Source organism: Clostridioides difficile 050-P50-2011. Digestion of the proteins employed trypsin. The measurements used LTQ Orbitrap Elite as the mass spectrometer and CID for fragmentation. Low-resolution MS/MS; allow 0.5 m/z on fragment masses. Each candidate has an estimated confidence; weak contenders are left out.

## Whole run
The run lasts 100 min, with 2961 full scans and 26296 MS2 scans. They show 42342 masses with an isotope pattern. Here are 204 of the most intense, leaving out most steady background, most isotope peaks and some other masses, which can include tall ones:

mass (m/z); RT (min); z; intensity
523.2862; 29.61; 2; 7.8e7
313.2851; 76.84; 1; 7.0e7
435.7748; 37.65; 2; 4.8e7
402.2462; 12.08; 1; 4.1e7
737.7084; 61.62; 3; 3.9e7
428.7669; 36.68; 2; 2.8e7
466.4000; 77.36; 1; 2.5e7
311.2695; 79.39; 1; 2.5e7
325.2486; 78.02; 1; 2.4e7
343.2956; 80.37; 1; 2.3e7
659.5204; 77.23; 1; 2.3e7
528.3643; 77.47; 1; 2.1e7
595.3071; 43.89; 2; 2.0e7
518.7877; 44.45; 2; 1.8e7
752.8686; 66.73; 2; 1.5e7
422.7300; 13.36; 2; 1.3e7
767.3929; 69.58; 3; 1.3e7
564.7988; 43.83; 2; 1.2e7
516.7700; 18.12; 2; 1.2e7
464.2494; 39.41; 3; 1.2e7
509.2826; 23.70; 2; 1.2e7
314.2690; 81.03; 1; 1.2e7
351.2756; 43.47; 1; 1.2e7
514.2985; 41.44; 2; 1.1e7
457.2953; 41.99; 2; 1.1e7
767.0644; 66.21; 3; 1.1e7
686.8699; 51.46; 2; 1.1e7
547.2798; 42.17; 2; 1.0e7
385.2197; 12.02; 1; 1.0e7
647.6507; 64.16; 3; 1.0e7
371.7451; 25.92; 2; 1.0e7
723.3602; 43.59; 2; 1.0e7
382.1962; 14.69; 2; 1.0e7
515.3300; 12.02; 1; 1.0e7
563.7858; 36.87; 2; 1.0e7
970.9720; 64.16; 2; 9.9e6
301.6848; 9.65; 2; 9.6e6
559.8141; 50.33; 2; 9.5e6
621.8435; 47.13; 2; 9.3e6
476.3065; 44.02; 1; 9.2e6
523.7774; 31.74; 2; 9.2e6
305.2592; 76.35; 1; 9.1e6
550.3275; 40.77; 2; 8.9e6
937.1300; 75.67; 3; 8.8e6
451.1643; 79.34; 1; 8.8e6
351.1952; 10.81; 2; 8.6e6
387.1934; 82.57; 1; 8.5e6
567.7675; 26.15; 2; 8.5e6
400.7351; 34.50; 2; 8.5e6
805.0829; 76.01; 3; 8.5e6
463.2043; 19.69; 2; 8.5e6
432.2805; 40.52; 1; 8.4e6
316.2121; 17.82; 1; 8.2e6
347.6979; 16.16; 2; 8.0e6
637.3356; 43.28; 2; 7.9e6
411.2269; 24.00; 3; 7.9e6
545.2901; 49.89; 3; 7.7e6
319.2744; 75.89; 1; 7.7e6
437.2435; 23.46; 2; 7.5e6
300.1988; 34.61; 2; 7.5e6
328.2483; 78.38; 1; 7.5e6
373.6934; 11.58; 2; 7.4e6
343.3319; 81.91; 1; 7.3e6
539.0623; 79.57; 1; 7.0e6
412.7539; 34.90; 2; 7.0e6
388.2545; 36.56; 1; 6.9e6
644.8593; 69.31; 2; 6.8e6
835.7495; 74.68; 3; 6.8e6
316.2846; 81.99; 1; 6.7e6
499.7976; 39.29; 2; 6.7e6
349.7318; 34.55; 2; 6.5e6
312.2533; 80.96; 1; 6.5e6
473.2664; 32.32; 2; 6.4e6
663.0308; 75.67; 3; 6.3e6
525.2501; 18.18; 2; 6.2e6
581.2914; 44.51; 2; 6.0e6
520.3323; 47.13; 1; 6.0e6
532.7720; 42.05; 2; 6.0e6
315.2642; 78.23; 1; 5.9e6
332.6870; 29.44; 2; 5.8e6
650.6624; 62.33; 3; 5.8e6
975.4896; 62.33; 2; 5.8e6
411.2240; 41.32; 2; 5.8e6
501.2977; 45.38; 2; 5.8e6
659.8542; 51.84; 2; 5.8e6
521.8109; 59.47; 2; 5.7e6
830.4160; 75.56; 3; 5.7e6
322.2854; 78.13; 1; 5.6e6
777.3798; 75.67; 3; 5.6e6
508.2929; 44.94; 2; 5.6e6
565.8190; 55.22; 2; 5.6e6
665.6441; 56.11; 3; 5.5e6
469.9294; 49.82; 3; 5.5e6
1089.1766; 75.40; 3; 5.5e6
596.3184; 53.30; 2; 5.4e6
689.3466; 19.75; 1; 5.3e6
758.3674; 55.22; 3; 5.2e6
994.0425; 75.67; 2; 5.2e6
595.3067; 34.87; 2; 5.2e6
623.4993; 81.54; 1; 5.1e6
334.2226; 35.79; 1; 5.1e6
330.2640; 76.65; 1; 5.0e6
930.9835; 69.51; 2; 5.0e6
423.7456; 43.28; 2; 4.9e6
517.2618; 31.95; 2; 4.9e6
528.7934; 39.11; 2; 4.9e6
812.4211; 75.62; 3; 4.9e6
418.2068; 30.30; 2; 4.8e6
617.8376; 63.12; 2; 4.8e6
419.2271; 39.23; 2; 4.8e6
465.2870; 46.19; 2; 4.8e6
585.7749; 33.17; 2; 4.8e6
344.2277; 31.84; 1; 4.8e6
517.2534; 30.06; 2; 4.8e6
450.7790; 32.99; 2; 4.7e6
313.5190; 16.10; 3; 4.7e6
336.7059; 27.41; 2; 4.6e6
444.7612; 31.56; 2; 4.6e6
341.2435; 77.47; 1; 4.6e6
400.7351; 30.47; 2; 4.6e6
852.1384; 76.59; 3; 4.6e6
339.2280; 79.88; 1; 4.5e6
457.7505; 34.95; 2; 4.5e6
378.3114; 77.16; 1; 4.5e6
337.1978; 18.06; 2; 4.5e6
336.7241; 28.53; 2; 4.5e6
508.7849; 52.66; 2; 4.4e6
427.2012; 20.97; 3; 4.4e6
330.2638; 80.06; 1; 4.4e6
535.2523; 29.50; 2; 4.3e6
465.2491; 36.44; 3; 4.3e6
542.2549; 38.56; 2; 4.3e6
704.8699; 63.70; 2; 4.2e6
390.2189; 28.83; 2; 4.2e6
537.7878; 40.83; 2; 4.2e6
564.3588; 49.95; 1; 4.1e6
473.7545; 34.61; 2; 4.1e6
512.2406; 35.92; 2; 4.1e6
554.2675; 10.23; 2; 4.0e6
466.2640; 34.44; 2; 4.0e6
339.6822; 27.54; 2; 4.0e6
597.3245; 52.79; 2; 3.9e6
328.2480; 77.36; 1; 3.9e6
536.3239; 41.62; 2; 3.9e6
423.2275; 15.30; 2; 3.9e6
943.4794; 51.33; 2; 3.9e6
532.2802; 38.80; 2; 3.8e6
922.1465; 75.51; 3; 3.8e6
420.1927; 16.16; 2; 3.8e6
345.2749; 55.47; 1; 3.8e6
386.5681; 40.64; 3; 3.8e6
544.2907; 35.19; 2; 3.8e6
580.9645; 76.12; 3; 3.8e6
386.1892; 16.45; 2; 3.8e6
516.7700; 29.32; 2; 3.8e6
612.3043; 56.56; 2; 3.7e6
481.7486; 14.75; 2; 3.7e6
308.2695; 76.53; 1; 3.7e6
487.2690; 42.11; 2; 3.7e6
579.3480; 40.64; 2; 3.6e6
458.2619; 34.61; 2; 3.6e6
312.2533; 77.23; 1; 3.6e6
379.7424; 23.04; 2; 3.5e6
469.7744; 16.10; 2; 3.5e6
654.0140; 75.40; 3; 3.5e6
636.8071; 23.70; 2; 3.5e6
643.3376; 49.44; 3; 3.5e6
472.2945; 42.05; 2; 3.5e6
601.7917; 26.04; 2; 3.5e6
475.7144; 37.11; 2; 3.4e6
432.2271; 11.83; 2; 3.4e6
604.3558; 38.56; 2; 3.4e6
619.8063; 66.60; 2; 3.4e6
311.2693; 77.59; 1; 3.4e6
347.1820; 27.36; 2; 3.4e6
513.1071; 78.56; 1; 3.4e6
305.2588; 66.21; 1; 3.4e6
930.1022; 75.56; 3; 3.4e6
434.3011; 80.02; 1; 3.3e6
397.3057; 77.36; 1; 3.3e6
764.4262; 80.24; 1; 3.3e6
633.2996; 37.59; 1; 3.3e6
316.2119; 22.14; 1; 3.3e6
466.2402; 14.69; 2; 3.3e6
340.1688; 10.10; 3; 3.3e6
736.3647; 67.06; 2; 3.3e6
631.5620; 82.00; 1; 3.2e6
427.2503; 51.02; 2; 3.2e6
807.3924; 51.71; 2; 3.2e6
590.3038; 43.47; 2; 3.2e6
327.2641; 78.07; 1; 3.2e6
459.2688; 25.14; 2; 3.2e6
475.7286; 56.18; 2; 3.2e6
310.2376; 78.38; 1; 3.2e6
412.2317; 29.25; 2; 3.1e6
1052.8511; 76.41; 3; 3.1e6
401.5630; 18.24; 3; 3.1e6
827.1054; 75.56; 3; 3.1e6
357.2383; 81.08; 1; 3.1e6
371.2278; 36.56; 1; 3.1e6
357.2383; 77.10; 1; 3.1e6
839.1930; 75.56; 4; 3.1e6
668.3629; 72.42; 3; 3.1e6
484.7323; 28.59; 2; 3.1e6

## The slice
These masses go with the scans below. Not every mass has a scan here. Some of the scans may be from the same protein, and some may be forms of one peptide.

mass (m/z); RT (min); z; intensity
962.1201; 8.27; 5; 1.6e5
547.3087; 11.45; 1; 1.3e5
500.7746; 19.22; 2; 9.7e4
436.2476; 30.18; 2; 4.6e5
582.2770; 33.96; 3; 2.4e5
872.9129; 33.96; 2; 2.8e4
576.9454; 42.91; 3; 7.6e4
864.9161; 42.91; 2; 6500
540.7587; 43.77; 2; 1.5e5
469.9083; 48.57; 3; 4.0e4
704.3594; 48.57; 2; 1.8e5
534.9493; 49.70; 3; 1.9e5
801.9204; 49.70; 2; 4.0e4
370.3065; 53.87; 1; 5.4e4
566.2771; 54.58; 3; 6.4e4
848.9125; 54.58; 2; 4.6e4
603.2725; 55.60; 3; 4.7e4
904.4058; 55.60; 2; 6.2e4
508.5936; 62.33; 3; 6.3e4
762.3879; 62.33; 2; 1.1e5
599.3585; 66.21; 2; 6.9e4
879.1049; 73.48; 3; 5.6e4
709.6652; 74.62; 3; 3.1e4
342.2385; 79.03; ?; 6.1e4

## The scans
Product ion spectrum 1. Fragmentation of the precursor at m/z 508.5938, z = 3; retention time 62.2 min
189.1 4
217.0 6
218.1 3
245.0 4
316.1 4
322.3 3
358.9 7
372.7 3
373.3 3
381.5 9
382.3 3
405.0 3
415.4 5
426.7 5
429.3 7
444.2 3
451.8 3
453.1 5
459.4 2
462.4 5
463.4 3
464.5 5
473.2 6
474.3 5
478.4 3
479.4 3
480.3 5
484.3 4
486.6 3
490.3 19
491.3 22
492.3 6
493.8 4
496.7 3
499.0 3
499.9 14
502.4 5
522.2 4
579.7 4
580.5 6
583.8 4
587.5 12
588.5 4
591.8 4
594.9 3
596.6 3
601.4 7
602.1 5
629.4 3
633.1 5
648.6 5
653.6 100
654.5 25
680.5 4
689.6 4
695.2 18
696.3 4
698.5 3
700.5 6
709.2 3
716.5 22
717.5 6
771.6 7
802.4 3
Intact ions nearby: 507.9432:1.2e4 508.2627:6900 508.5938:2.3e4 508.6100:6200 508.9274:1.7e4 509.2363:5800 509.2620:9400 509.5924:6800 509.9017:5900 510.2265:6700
Interpretation: FVM[+15.9949]EDGLDVEIIK
ID confidence: probable, 90%
Other possibilities: none
Explained peaks:
373.3: y3
502.4: y4
601.4: y5
695.2: b6
696.3: b6 13C
716.5: y6
717.5: y6 13C

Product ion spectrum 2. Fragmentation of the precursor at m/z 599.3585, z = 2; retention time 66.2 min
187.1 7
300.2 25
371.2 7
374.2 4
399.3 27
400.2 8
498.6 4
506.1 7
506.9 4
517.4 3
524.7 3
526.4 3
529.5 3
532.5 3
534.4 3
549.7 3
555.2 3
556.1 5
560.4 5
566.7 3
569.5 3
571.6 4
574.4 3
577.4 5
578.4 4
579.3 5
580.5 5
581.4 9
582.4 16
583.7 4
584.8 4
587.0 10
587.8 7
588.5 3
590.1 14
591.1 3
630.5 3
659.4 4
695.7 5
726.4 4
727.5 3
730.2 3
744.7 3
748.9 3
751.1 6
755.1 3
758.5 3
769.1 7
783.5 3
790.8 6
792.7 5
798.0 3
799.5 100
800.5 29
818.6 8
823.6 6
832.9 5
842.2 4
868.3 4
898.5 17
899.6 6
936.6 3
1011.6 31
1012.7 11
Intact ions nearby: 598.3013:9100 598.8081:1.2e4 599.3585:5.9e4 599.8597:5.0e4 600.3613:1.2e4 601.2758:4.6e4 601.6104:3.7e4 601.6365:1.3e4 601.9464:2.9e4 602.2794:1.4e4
Interpretation: SVLVPDLVLDK
ID confidence: secure, 99%
Other possibilities: none
Explained peaks:
187.1: b2
300.2: b3
371.2: a4
399.3: b4
590.1: precursor-H2O²⁺
799.5: y7
800.5: y7 13C
823.6: b8
898.5: y8
899.6: y8 13C
936.6: b9
1011.6: y9
1012.7: y9 13C

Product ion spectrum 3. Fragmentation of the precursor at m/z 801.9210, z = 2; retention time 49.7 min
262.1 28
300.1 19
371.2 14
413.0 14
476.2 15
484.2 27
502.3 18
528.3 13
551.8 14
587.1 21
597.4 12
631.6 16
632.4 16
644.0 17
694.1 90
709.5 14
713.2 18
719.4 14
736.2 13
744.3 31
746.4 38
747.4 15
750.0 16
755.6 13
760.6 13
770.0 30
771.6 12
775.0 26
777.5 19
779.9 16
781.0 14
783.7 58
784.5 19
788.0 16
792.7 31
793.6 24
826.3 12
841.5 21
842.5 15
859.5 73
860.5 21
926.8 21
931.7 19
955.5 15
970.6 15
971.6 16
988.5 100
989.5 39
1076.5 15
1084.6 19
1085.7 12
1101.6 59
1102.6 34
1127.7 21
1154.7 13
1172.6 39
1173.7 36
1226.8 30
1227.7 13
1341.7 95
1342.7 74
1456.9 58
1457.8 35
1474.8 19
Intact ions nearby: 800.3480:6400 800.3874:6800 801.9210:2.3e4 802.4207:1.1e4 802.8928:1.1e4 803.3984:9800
Interpretation: SETLALEINRVDDK
ID confidence: secure, 99%
Other possibilities: none
Explained peaks:
262.1: y2
300.1: b3-H2O
476.2: y4
484.2: b5-H2O
502.3: b5
587.1: y10²⁺
597.4: b6-H2O
632.4: y5
694.1: y12²⁺
744.3: b7
746.4: y6
747.4: y6 13C
792.7: precursor-H2O²⁺
841.5: y7-H2O
859.5: y7
860.5: y7 13C
971.6: b9
988.5: y8
989.5: y8 13C
1084.6: y9-NH3
1085.7: y9-NH3 13C
1101.6: y9
1102.6: y9 13C
1127.7: b10
1172.6: y10
1173.7: y10 13C
1226.8: b11
1227.7: b11 13C
1341.7: b12
1342.7: b12 13C
1456.9: b13
1457.8: b13 13C

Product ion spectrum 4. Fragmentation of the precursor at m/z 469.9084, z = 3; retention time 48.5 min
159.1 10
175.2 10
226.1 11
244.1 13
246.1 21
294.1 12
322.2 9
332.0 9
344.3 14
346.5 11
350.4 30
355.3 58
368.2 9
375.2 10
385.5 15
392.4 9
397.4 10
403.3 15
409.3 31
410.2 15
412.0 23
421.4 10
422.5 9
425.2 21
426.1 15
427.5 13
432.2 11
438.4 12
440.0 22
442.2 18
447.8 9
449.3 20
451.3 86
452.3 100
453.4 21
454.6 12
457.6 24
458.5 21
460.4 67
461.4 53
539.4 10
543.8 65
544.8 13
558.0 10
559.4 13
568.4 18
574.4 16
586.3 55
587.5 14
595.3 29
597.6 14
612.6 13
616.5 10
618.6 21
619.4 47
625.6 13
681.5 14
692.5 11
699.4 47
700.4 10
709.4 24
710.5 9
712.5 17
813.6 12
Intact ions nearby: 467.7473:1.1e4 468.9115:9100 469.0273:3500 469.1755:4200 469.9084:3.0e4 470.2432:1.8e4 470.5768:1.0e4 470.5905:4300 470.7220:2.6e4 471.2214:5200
Interpretation: LTEELINEGYAR
ID confidence: secure, 99%
Other possibilities: none
Explained peaks:
175.2: y1
246.1: y2
350.4: b6²⁺
355.3: y6²⁺
409.3: y3
412.0: y7²⁺
449.3: y4-NH3
586.3: b5
595.3: y5
597.6: y10²⁺
699.4: b6
700.4: b6 13C
709.4: y6
710.5: y6 13C

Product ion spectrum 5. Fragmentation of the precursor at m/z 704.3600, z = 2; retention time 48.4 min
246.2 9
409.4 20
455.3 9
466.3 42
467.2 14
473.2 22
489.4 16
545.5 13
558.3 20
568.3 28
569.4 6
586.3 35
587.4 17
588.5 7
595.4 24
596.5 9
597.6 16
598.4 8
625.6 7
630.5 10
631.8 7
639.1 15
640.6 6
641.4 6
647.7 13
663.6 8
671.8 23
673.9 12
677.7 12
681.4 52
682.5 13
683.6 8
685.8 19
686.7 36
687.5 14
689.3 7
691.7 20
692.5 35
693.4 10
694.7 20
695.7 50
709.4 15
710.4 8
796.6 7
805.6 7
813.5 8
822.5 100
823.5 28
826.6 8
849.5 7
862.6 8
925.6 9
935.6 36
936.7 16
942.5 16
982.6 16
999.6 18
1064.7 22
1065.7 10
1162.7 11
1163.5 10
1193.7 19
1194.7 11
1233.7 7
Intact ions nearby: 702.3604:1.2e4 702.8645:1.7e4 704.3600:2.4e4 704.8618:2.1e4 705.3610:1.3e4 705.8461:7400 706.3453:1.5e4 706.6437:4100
Same neutral mass as scan 4, at another charge and at about the same time. Shared peaks include that scan's b5, y2, y3, y5, y6 and y10²⁺.
Interpretation: LTEELINEGYAR
ID confidence: secure, 99%
Other possibilities: none
Explained peaks:
246.2: y2
409.4: y3
455.3: b4-H2O
466.3: y4
467.2: y4 13C
473.2: b4
558.3: a5
586.3: b5
587.4: b5 13C
595.4: y5
596.5: y5 13C
597.6: y10²⁺
681.4: b6-H2O
682.5: b6-H2O 13C
695.7: precursor-H2O²⁺
709.4: y6
710.4: y6 13C
796.6: b7-NH3
813.5: b7
822.5: y7
823.5: y7 13C
925.6: b8-NH3
935.6: y8
936.7: y8 13C
942.5: b8
982.6: b9-NH3
999.6: b9
1064.7: y9
1065.7: y9 13C
1162.7: b10
1193.7: y10
1194.7: y10 13C
1233.7: b11

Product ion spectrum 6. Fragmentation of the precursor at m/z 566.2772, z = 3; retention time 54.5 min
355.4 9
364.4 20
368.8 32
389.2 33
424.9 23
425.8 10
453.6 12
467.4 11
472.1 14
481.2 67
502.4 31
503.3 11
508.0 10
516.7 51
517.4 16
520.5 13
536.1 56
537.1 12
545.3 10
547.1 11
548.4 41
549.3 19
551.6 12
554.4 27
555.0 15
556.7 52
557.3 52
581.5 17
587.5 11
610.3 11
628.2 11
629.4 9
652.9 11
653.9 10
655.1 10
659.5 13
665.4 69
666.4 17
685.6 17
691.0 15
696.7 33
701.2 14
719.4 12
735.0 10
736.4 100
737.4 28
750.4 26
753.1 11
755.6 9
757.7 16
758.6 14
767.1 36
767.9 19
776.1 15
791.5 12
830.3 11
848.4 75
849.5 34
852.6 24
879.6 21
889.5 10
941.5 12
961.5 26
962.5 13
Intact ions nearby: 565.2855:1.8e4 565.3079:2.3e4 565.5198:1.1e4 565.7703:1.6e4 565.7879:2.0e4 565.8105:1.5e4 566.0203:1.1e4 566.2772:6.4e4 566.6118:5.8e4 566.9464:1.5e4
Interpretation: QQIEEYGIAEFNQK
ID confidence: secure, 99%
Other possibilities: none
Explained peaks:
368.8: y6²⁺
389.2: y3
424.9: b7²⁺
481.2: b8²⁺ or b4-H2O
516.7: b9²⁺
536.1: y4
537.1: y4 13C
581.5: b10²⁺
610.3: b5-H2O
628.2: b5
665.4: y5
666.4: y5 13C
719.4: y6-NH3
736.4: y6
737.4: y6 13C
767.1: b13-H2O²⁺
776.1: b13²⁺ or y13-H2O²⁺
848.4: b7
961.5: b8
962.5: b8 13C

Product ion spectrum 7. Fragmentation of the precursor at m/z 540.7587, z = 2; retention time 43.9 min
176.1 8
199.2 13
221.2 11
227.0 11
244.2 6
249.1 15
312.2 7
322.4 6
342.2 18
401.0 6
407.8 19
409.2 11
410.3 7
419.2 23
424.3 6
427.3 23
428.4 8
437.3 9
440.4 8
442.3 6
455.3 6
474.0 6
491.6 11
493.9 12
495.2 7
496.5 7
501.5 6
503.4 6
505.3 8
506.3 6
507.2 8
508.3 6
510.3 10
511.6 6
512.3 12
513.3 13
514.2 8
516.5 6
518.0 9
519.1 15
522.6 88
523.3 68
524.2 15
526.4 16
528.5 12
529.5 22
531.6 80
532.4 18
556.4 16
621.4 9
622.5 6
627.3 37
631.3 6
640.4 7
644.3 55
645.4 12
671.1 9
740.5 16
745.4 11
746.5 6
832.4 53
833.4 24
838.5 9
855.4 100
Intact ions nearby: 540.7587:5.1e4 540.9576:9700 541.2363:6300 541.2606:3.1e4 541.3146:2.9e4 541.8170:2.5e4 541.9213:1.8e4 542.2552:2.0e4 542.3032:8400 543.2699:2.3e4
Interpretation: FTSTPWEGR
ID confidence: probable, 90%
Other possibilities: none
Explained peaks:
221.2: a2
249.1: b2
419.2: b4-H2O
437.3: b4
531.6: precursor-H2O²⁺
627.3: y5-NH3
644.3: y5
645.4: y5 13C
745.4: y6
746.5: y6 13C
832.4: y7
833.4: y7 13C

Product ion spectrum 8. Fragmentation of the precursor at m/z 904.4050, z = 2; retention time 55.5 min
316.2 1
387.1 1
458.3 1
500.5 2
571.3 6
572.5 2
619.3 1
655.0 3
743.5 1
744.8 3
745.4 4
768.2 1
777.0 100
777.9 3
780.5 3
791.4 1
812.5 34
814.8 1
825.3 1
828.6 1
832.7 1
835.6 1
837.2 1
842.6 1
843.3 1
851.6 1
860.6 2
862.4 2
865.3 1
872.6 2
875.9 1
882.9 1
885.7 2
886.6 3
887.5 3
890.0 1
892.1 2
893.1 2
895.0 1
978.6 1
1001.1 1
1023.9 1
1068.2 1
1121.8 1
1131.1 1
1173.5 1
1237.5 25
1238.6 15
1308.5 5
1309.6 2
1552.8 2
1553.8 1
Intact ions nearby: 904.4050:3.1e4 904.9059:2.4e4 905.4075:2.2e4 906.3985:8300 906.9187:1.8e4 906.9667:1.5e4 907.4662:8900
Interpretation: AIAPFAPYM[+15.9949]SEEM[+15.9949]YR
ID confidence: probable, 90%
Other possibilities: none
Explained peaks:
571.3: b6
572.5: b6 13C
655.0: y10²⁺
777.0: y12²⁺
812.5: y13²⁺
1237.5: y9
1238.6: y9 13C
1308.5: y10
1309.6: y10 13C

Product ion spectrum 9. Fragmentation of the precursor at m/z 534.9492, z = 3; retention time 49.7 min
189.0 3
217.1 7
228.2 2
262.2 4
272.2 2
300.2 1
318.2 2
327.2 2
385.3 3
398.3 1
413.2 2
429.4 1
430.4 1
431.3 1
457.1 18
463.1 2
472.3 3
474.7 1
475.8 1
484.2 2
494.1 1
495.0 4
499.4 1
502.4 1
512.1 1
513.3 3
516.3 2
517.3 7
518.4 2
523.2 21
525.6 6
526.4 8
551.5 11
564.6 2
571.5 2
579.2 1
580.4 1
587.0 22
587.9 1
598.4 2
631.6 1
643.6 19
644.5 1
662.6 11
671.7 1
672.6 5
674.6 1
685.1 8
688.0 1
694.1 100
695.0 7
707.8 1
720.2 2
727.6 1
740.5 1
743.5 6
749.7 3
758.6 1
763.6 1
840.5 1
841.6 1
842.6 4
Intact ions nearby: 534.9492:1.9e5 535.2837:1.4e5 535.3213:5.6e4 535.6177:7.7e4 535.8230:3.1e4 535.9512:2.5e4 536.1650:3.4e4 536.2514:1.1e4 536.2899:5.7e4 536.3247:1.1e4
The same neutral mass as scan 3, at another charge and at about the same time. The peaks in common include scan 3's y2, y10²⁺ and y12²⁺.
Interpretation: SETLALEINRVDDK
ID confidence: secure, 99%
Other possibilities: none
Explained peaks:
217.1: b2
262.2: y2
457.1: y12-H2O³⁺
463.1: y12³⁺
495.0: y8²⁺
551.5: y9²⁺
587.0: y10²⁺
643.6: y11²⁺
662.6: b12-H2O²⁺
685.1: y12-H2O²⁺
694.1: y12²⁺

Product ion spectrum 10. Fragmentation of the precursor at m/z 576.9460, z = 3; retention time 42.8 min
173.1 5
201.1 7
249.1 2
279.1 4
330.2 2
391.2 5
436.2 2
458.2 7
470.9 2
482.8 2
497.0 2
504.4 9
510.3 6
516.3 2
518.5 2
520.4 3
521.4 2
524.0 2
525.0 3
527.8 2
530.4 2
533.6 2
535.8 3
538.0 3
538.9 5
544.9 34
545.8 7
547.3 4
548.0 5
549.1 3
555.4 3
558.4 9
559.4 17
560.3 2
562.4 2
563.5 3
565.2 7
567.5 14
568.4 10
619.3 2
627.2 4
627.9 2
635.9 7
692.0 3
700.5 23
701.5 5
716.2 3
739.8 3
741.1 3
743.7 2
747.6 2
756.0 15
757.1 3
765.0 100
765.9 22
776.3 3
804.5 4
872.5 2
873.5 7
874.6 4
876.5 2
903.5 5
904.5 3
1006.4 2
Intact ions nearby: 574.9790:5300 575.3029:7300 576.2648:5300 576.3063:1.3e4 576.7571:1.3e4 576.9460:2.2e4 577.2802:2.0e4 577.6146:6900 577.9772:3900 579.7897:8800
Interpretation: SLEEQNLNDHMTGIK
ID confidence: probable, 90%
Other possibilities: none
Explained peaks:
173.1: a2
201.1: b2
330.2: b3
458.2: y8²⁺
504.4: y13-H2O³⁺
559.4: a5
635.9: y11²⁺
700.5: y12²⁺
756.0: y13-H2O²⁺
765.0: y13²⁺

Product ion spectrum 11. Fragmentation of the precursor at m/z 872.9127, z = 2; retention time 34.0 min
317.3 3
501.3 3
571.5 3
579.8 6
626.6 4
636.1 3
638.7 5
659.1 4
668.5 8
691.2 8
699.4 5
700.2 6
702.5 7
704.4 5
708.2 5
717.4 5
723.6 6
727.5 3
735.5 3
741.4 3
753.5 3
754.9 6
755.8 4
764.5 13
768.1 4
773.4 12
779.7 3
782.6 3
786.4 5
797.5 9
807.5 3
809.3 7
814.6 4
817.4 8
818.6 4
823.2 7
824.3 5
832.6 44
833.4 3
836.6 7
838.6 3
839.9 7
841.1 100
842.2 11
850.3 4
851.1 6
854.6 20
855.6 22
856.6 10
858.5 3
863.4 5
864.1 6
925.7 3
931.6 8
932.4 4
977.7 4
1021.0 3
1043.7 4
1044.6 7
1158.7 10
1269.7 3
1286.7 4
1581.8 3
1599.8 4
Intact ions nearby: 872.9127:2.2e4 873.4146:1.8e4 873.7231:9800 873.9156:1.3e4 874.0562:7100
Interpretation: SLEEQNLNDHM[+15.9949]TGIK
ID confidence: secure, 98%
Other possibilities: none
Explained peaks:
317.3: y3
702.5: y6
797.5: b7-NH3
814.6: b7
817.4: y7
818.6: y7 13C
864.1: precursor-H2O²⁺
931.6: y8
932.4: y8 13C
1044.6: y9
1158.7: y10
1269.7: y11-NH3
1286.7: y11
1581.8: b14-NH3

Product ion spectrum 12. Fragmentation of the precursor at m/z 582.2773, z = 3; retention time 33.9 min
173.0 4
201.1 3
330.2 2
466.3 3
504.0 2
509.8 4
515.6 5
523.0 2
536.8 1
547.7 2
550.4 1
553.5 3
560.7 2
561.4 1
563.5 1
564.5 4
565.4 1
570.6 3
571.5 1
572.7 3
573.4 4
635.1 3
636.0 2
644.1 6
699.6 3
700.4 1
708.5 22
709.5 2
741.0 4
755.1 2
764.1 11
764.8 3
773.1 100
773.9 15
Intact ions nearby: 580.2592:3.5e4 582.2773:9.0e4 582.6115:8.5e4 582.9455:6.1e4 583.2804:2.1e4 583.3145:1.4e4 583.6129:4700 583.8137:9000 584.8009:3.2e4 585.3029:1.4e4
Against scan 10, the neutral mass is about 15.99 Da heavier. The peaks in common include scan 10's b2. Moved by the same mass, divided by the ion's charge: scan 10's y8²⁺ to 466.3, y11²⁺ to 644.1, y12²⁺ to 708.5, y13²⁺ to 773.1.
Interpretation: SLEEQNLNDHM[+15.9949]TGIK
ID confidence: probable, 90%
Other possibilities: none
Explained peaks:
173.0: a2
201.1: b2
466.3: y8²⁺
523.0: y9²⁺
644.1: y11²⁺
708.5: y12²⁺
764.1: y13-H2O²⁺
773.1: y13²⁺

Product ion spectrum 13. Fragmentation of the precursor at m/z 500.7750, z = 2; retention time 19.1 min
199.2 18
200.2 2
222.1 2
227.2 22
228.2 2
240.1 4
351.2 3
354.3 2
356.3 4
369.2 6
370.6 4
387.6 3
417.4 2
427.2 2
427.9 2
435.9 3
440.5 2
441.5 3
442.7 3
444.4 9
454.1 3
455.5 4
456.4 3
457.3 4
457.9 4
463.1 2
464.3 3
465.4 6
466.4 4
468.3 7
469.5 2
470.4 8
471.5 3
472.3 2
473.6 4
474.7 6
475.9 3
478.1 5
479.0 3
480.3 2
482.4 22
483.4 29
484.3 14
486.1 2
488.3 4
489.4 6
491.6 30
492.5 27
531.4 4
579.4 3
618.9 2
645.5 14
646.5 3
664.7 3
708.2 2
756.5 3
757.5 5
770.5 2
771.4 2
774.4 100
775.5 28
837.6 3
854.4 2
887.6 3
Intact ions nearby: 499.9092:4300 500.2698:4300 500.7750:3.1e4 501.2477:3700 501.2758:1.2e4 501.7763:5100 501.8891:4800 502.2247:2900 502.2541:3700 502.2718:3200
Interpretation: LIENNNGVK
ID confidence: secure, 99%
Other possibilities: none
Explained peaks:
199.2: a2
227.2: b2
356.3: b3
417.4: y4
444.4: y8²⁺
470.4: b4
471.5: b4 13C
491.6: precursor-H2O²⁺
531.4: y5
645.5: y6
646.5: y6 13C
774.4: y7
775.5: y7 13C
837.6: b8-NH3
854.4: b8
887.6: y8

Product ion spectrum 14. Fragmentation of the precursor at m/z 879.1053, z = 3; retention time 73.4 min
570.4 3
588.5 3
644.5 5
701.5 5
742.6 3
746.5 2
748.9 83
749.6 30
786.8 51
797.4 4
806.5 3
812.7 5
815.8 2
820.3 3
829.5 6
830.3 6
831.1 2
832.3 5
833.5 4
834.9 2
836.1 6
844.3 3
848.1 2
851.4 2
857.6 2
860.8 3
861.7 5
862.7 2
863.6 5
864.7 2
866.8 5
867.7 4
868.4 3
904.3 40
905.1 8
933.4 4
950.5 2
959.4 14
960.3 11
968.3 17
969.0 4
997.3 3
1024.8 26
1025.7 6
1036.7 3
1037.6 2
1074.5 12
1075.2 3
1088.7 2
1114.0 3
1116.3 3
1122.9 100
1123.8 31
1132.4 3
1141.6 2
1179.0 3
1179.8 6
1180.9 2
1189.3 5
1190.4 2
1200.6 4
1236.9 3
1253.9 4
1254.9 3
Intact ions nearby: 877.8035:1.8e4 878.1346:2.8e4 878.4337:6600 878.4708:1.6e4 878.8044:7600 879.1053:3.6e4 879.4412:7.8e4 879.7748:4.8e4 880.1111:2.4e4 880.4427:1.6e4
Interpretation: YDLPVIQPVDETGKFTSTPWEGR
ID confidence: secure, 99%
Other possibilities: none
Explained peaks:
570.4: b5-H2O
588.5: b5
644.5: y5
701.5: b6
786.8: y21³⁺
829.5: b7
904.3: y16²⁺
959.4: y17-H2O²⁺
968.3: y17²⁺
1024.8: y18²⁺
1074.5: y19²⁺
1122.9: y20²⁺
1236.9: y22²⁺

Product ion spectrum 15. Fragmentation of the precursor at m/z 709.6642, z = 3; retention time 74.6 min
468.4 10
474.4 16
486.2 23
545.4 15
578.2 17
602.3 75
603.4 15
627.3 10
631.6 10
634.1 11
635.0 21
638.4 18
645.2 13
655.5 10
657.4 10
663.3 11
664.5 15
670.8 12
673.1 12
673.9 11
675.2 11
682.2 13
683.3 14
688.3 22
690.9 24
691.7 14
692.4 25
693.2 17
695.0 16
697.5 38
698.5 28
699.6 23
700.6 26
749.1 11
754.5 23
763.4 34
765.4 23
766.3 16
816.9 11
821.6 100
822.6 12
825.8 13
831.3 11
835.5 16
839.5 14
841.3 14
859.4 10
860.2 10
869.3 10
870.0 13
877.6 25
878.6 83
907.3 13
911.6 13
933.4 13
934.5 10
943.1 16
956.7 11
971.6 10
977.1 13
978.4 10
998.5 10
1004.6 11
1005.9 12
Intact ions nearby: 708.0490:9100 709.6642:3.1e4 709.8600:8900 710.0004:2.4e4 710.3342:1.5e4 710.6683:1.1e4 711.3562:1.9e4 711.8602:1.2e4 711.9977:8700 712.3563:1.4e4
Interpretation: GNTVNPM[+15.9949]ELFDQYGADALR
ID confidence: secure, 99%
Other possibilities: none
Explained peaks:
474.4: y4
486.2: b5
545.4: y5
602.3: y6
603.4: y6 13C
635.0: y11²⁺
763.4: b13²⁺
765.4: y7
821.6: y14²⁺
859.4: b8
878.6: y15²⁺
977.1: b18²⁺

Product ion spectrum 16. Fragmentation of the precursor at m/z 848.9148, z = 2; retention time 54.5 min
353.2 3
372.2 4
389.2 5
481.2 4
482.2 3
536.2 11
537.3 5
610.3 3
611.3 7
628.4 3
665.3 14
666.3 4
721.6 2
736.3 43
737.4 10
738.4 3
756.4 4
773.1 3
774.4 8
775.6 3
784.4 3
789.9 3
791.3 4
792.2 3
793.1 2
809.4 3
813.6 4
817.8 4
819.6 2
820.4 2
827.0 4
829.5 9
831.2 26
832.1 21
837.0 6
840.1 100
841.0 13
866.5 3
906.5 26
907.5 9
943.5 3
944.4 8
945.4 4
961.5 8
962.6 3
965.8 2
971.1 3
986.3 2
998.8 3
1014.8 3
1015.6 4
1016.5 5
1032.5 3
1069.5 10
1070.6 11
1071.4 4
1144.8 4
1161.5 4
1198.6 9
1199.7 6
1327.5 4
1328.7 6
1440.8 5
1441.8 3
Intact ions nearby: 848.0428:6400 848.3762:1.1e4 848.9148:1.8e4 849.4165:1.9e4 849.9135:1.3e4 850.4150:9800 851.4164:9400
The same neutral mass as scan 6, in a different charge state and at about the same time. Shared peaks include scan 6's b5, b8, y3, y4, y5 and y6.
Interpretation: QQIEEYGIAEFNQK
ID confidence: secure, 99%
Other possibilities: none
Explained peaks:
353.2: b3-NH3
372.2: y3-NH3
389.2: y3
481.2: b4-H2O
536.2: y4
537.3: y4 13C
610.3: b5-H2O
611.3: b5-NH3
628.4: b5
665.3: y5
666.3: y5 13C
736.3: y6
737.4: y6 13C
774.4: b6-NH3
775.6: b6-NH3 13C
791.3: b6
820.4: a7
840.1: precursor-H2O²⁺
906.5: y8
907.5: y8 13C
943.5: b8-H2O
944.4: b8-NH3
945.4: b8-NH3 13C
961.5: b8
962.6: b8 13C
1032.5: b9
1069.5: y9
1161.5: b10
1198.6: y10
1199.7: y10 13C
1327.5: y11
1440.8: y12
1441.8: y12 13C

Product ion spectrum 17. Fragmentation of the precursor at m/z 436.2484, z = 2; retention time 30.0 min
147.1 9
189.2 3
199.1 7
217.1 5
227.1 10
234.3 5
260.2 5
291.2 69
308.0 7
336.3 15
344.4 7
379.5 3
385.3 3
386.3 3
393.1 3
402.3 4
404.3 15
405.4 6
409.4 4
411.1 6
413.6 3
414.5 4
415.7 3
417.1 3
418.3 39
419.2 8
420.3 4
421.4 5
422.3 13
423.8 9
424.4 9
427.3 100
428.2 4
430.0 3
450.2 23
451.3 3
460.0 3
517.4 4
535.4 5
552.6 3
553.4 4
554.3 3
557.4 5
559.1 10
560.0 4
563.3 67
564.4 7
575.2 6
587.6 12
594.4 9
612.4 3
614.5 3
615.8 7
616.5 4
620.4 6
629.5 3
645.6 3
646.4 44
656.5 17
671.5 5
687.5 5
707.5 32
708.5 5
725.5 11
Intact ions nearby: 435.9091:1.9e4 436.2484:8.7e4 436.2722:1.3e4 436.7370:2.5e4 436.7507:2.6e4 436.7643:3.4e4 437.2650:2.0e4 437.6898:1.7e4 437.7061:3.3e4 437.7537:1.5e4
Interpretation: EAGPLLGSK
ID confidence: secure, 99%
Other possibilities: none
Explained peaks:
147.1: y1
217.1: y2-NH3
234.3: y2
291.2: y3
336.3: y7²⁺
404.3: y4
405.4: y4 13C
427.3: precursor-H2O²⁺
450.2: b5-H2O
451.3: b5-H2O 13C
517.4: y5
563.3: b6-H2O
564.4: b6-H2O 13C
614.5: y6
620.4: b7-H2O
671.5: y7
707.5: b8-H2O
708.5: b8-H2O 13C
725.5: b8 or y8-NH3

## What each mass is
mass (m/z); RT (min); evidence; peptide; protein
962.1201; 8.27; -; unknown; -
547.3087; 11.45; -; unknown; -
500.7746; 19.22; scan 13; LIENNNGVK; ileS
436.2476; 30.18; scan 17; EAGPLLGSK; ileS
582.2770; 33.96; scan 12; SLEEQNLNDHM[+15.9949]TGIK; ileS
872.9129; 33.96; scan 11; SLEEQNLNDHM[+15.9949]TGIK; ileS
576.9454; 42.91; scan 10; SLEEQNLNDHMTGIK; ileS
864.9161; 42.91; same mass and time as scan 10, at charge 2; SLEEQNLNDHMTGIK; ileS
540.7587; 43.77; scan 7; FTSTPWEGR; ileS
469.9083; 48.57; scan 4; LTEELINEGYAR; ileS
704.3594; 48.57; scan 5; LTEELINEGYAR; ileS
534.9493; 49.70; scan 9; SETLALEINRVDDK; ileS
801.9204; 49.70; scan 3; SETLALEINRVDDK; ileS
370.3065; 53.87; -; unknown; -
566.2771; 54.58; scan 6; QQIEEYGIAEFNQK; ileS
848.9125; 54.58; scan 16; QQIEEYGIAEFNQK; ileS
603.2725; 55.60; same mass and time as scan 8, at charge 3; AIAPFAPYM[+15.9949]SEEM[+15.9949]YR; ileS
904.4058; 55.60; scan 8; AIAPFAPYM[+15.9949]SEEM[+15.9949]YR; ileS
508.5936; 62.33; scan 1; FVM[+15.9949]EDGLDVEIIK; ileS
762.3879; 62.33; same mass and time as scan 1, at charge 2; FVM[+15.9949]EDGLDVEIIK; ileS
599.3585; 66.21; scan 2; SVLVPDLVLDK; ileS
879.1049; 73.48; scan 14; YDLPVIQPVDETGKFTSTPWEGR; ileS
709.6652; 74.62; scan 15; GNTVNPM[+15.9949]ELFDQYGADALR; ileS
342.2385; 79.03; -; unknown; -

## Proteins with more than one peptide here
- Scans 1, 2, 3, 4, 5, 6, 7, 8, 9, 10, 11, 12, 13, 14, 15, 16 and 17: 12 peptides of Isoleucine--tRNA ligase (ileS, Q182V2). These scans cover residues 107-120, 333-368, 415-423, 578-588, 598-616, 755-769, 872-880, 948-959 and 1003-1031 of its 1035 residues.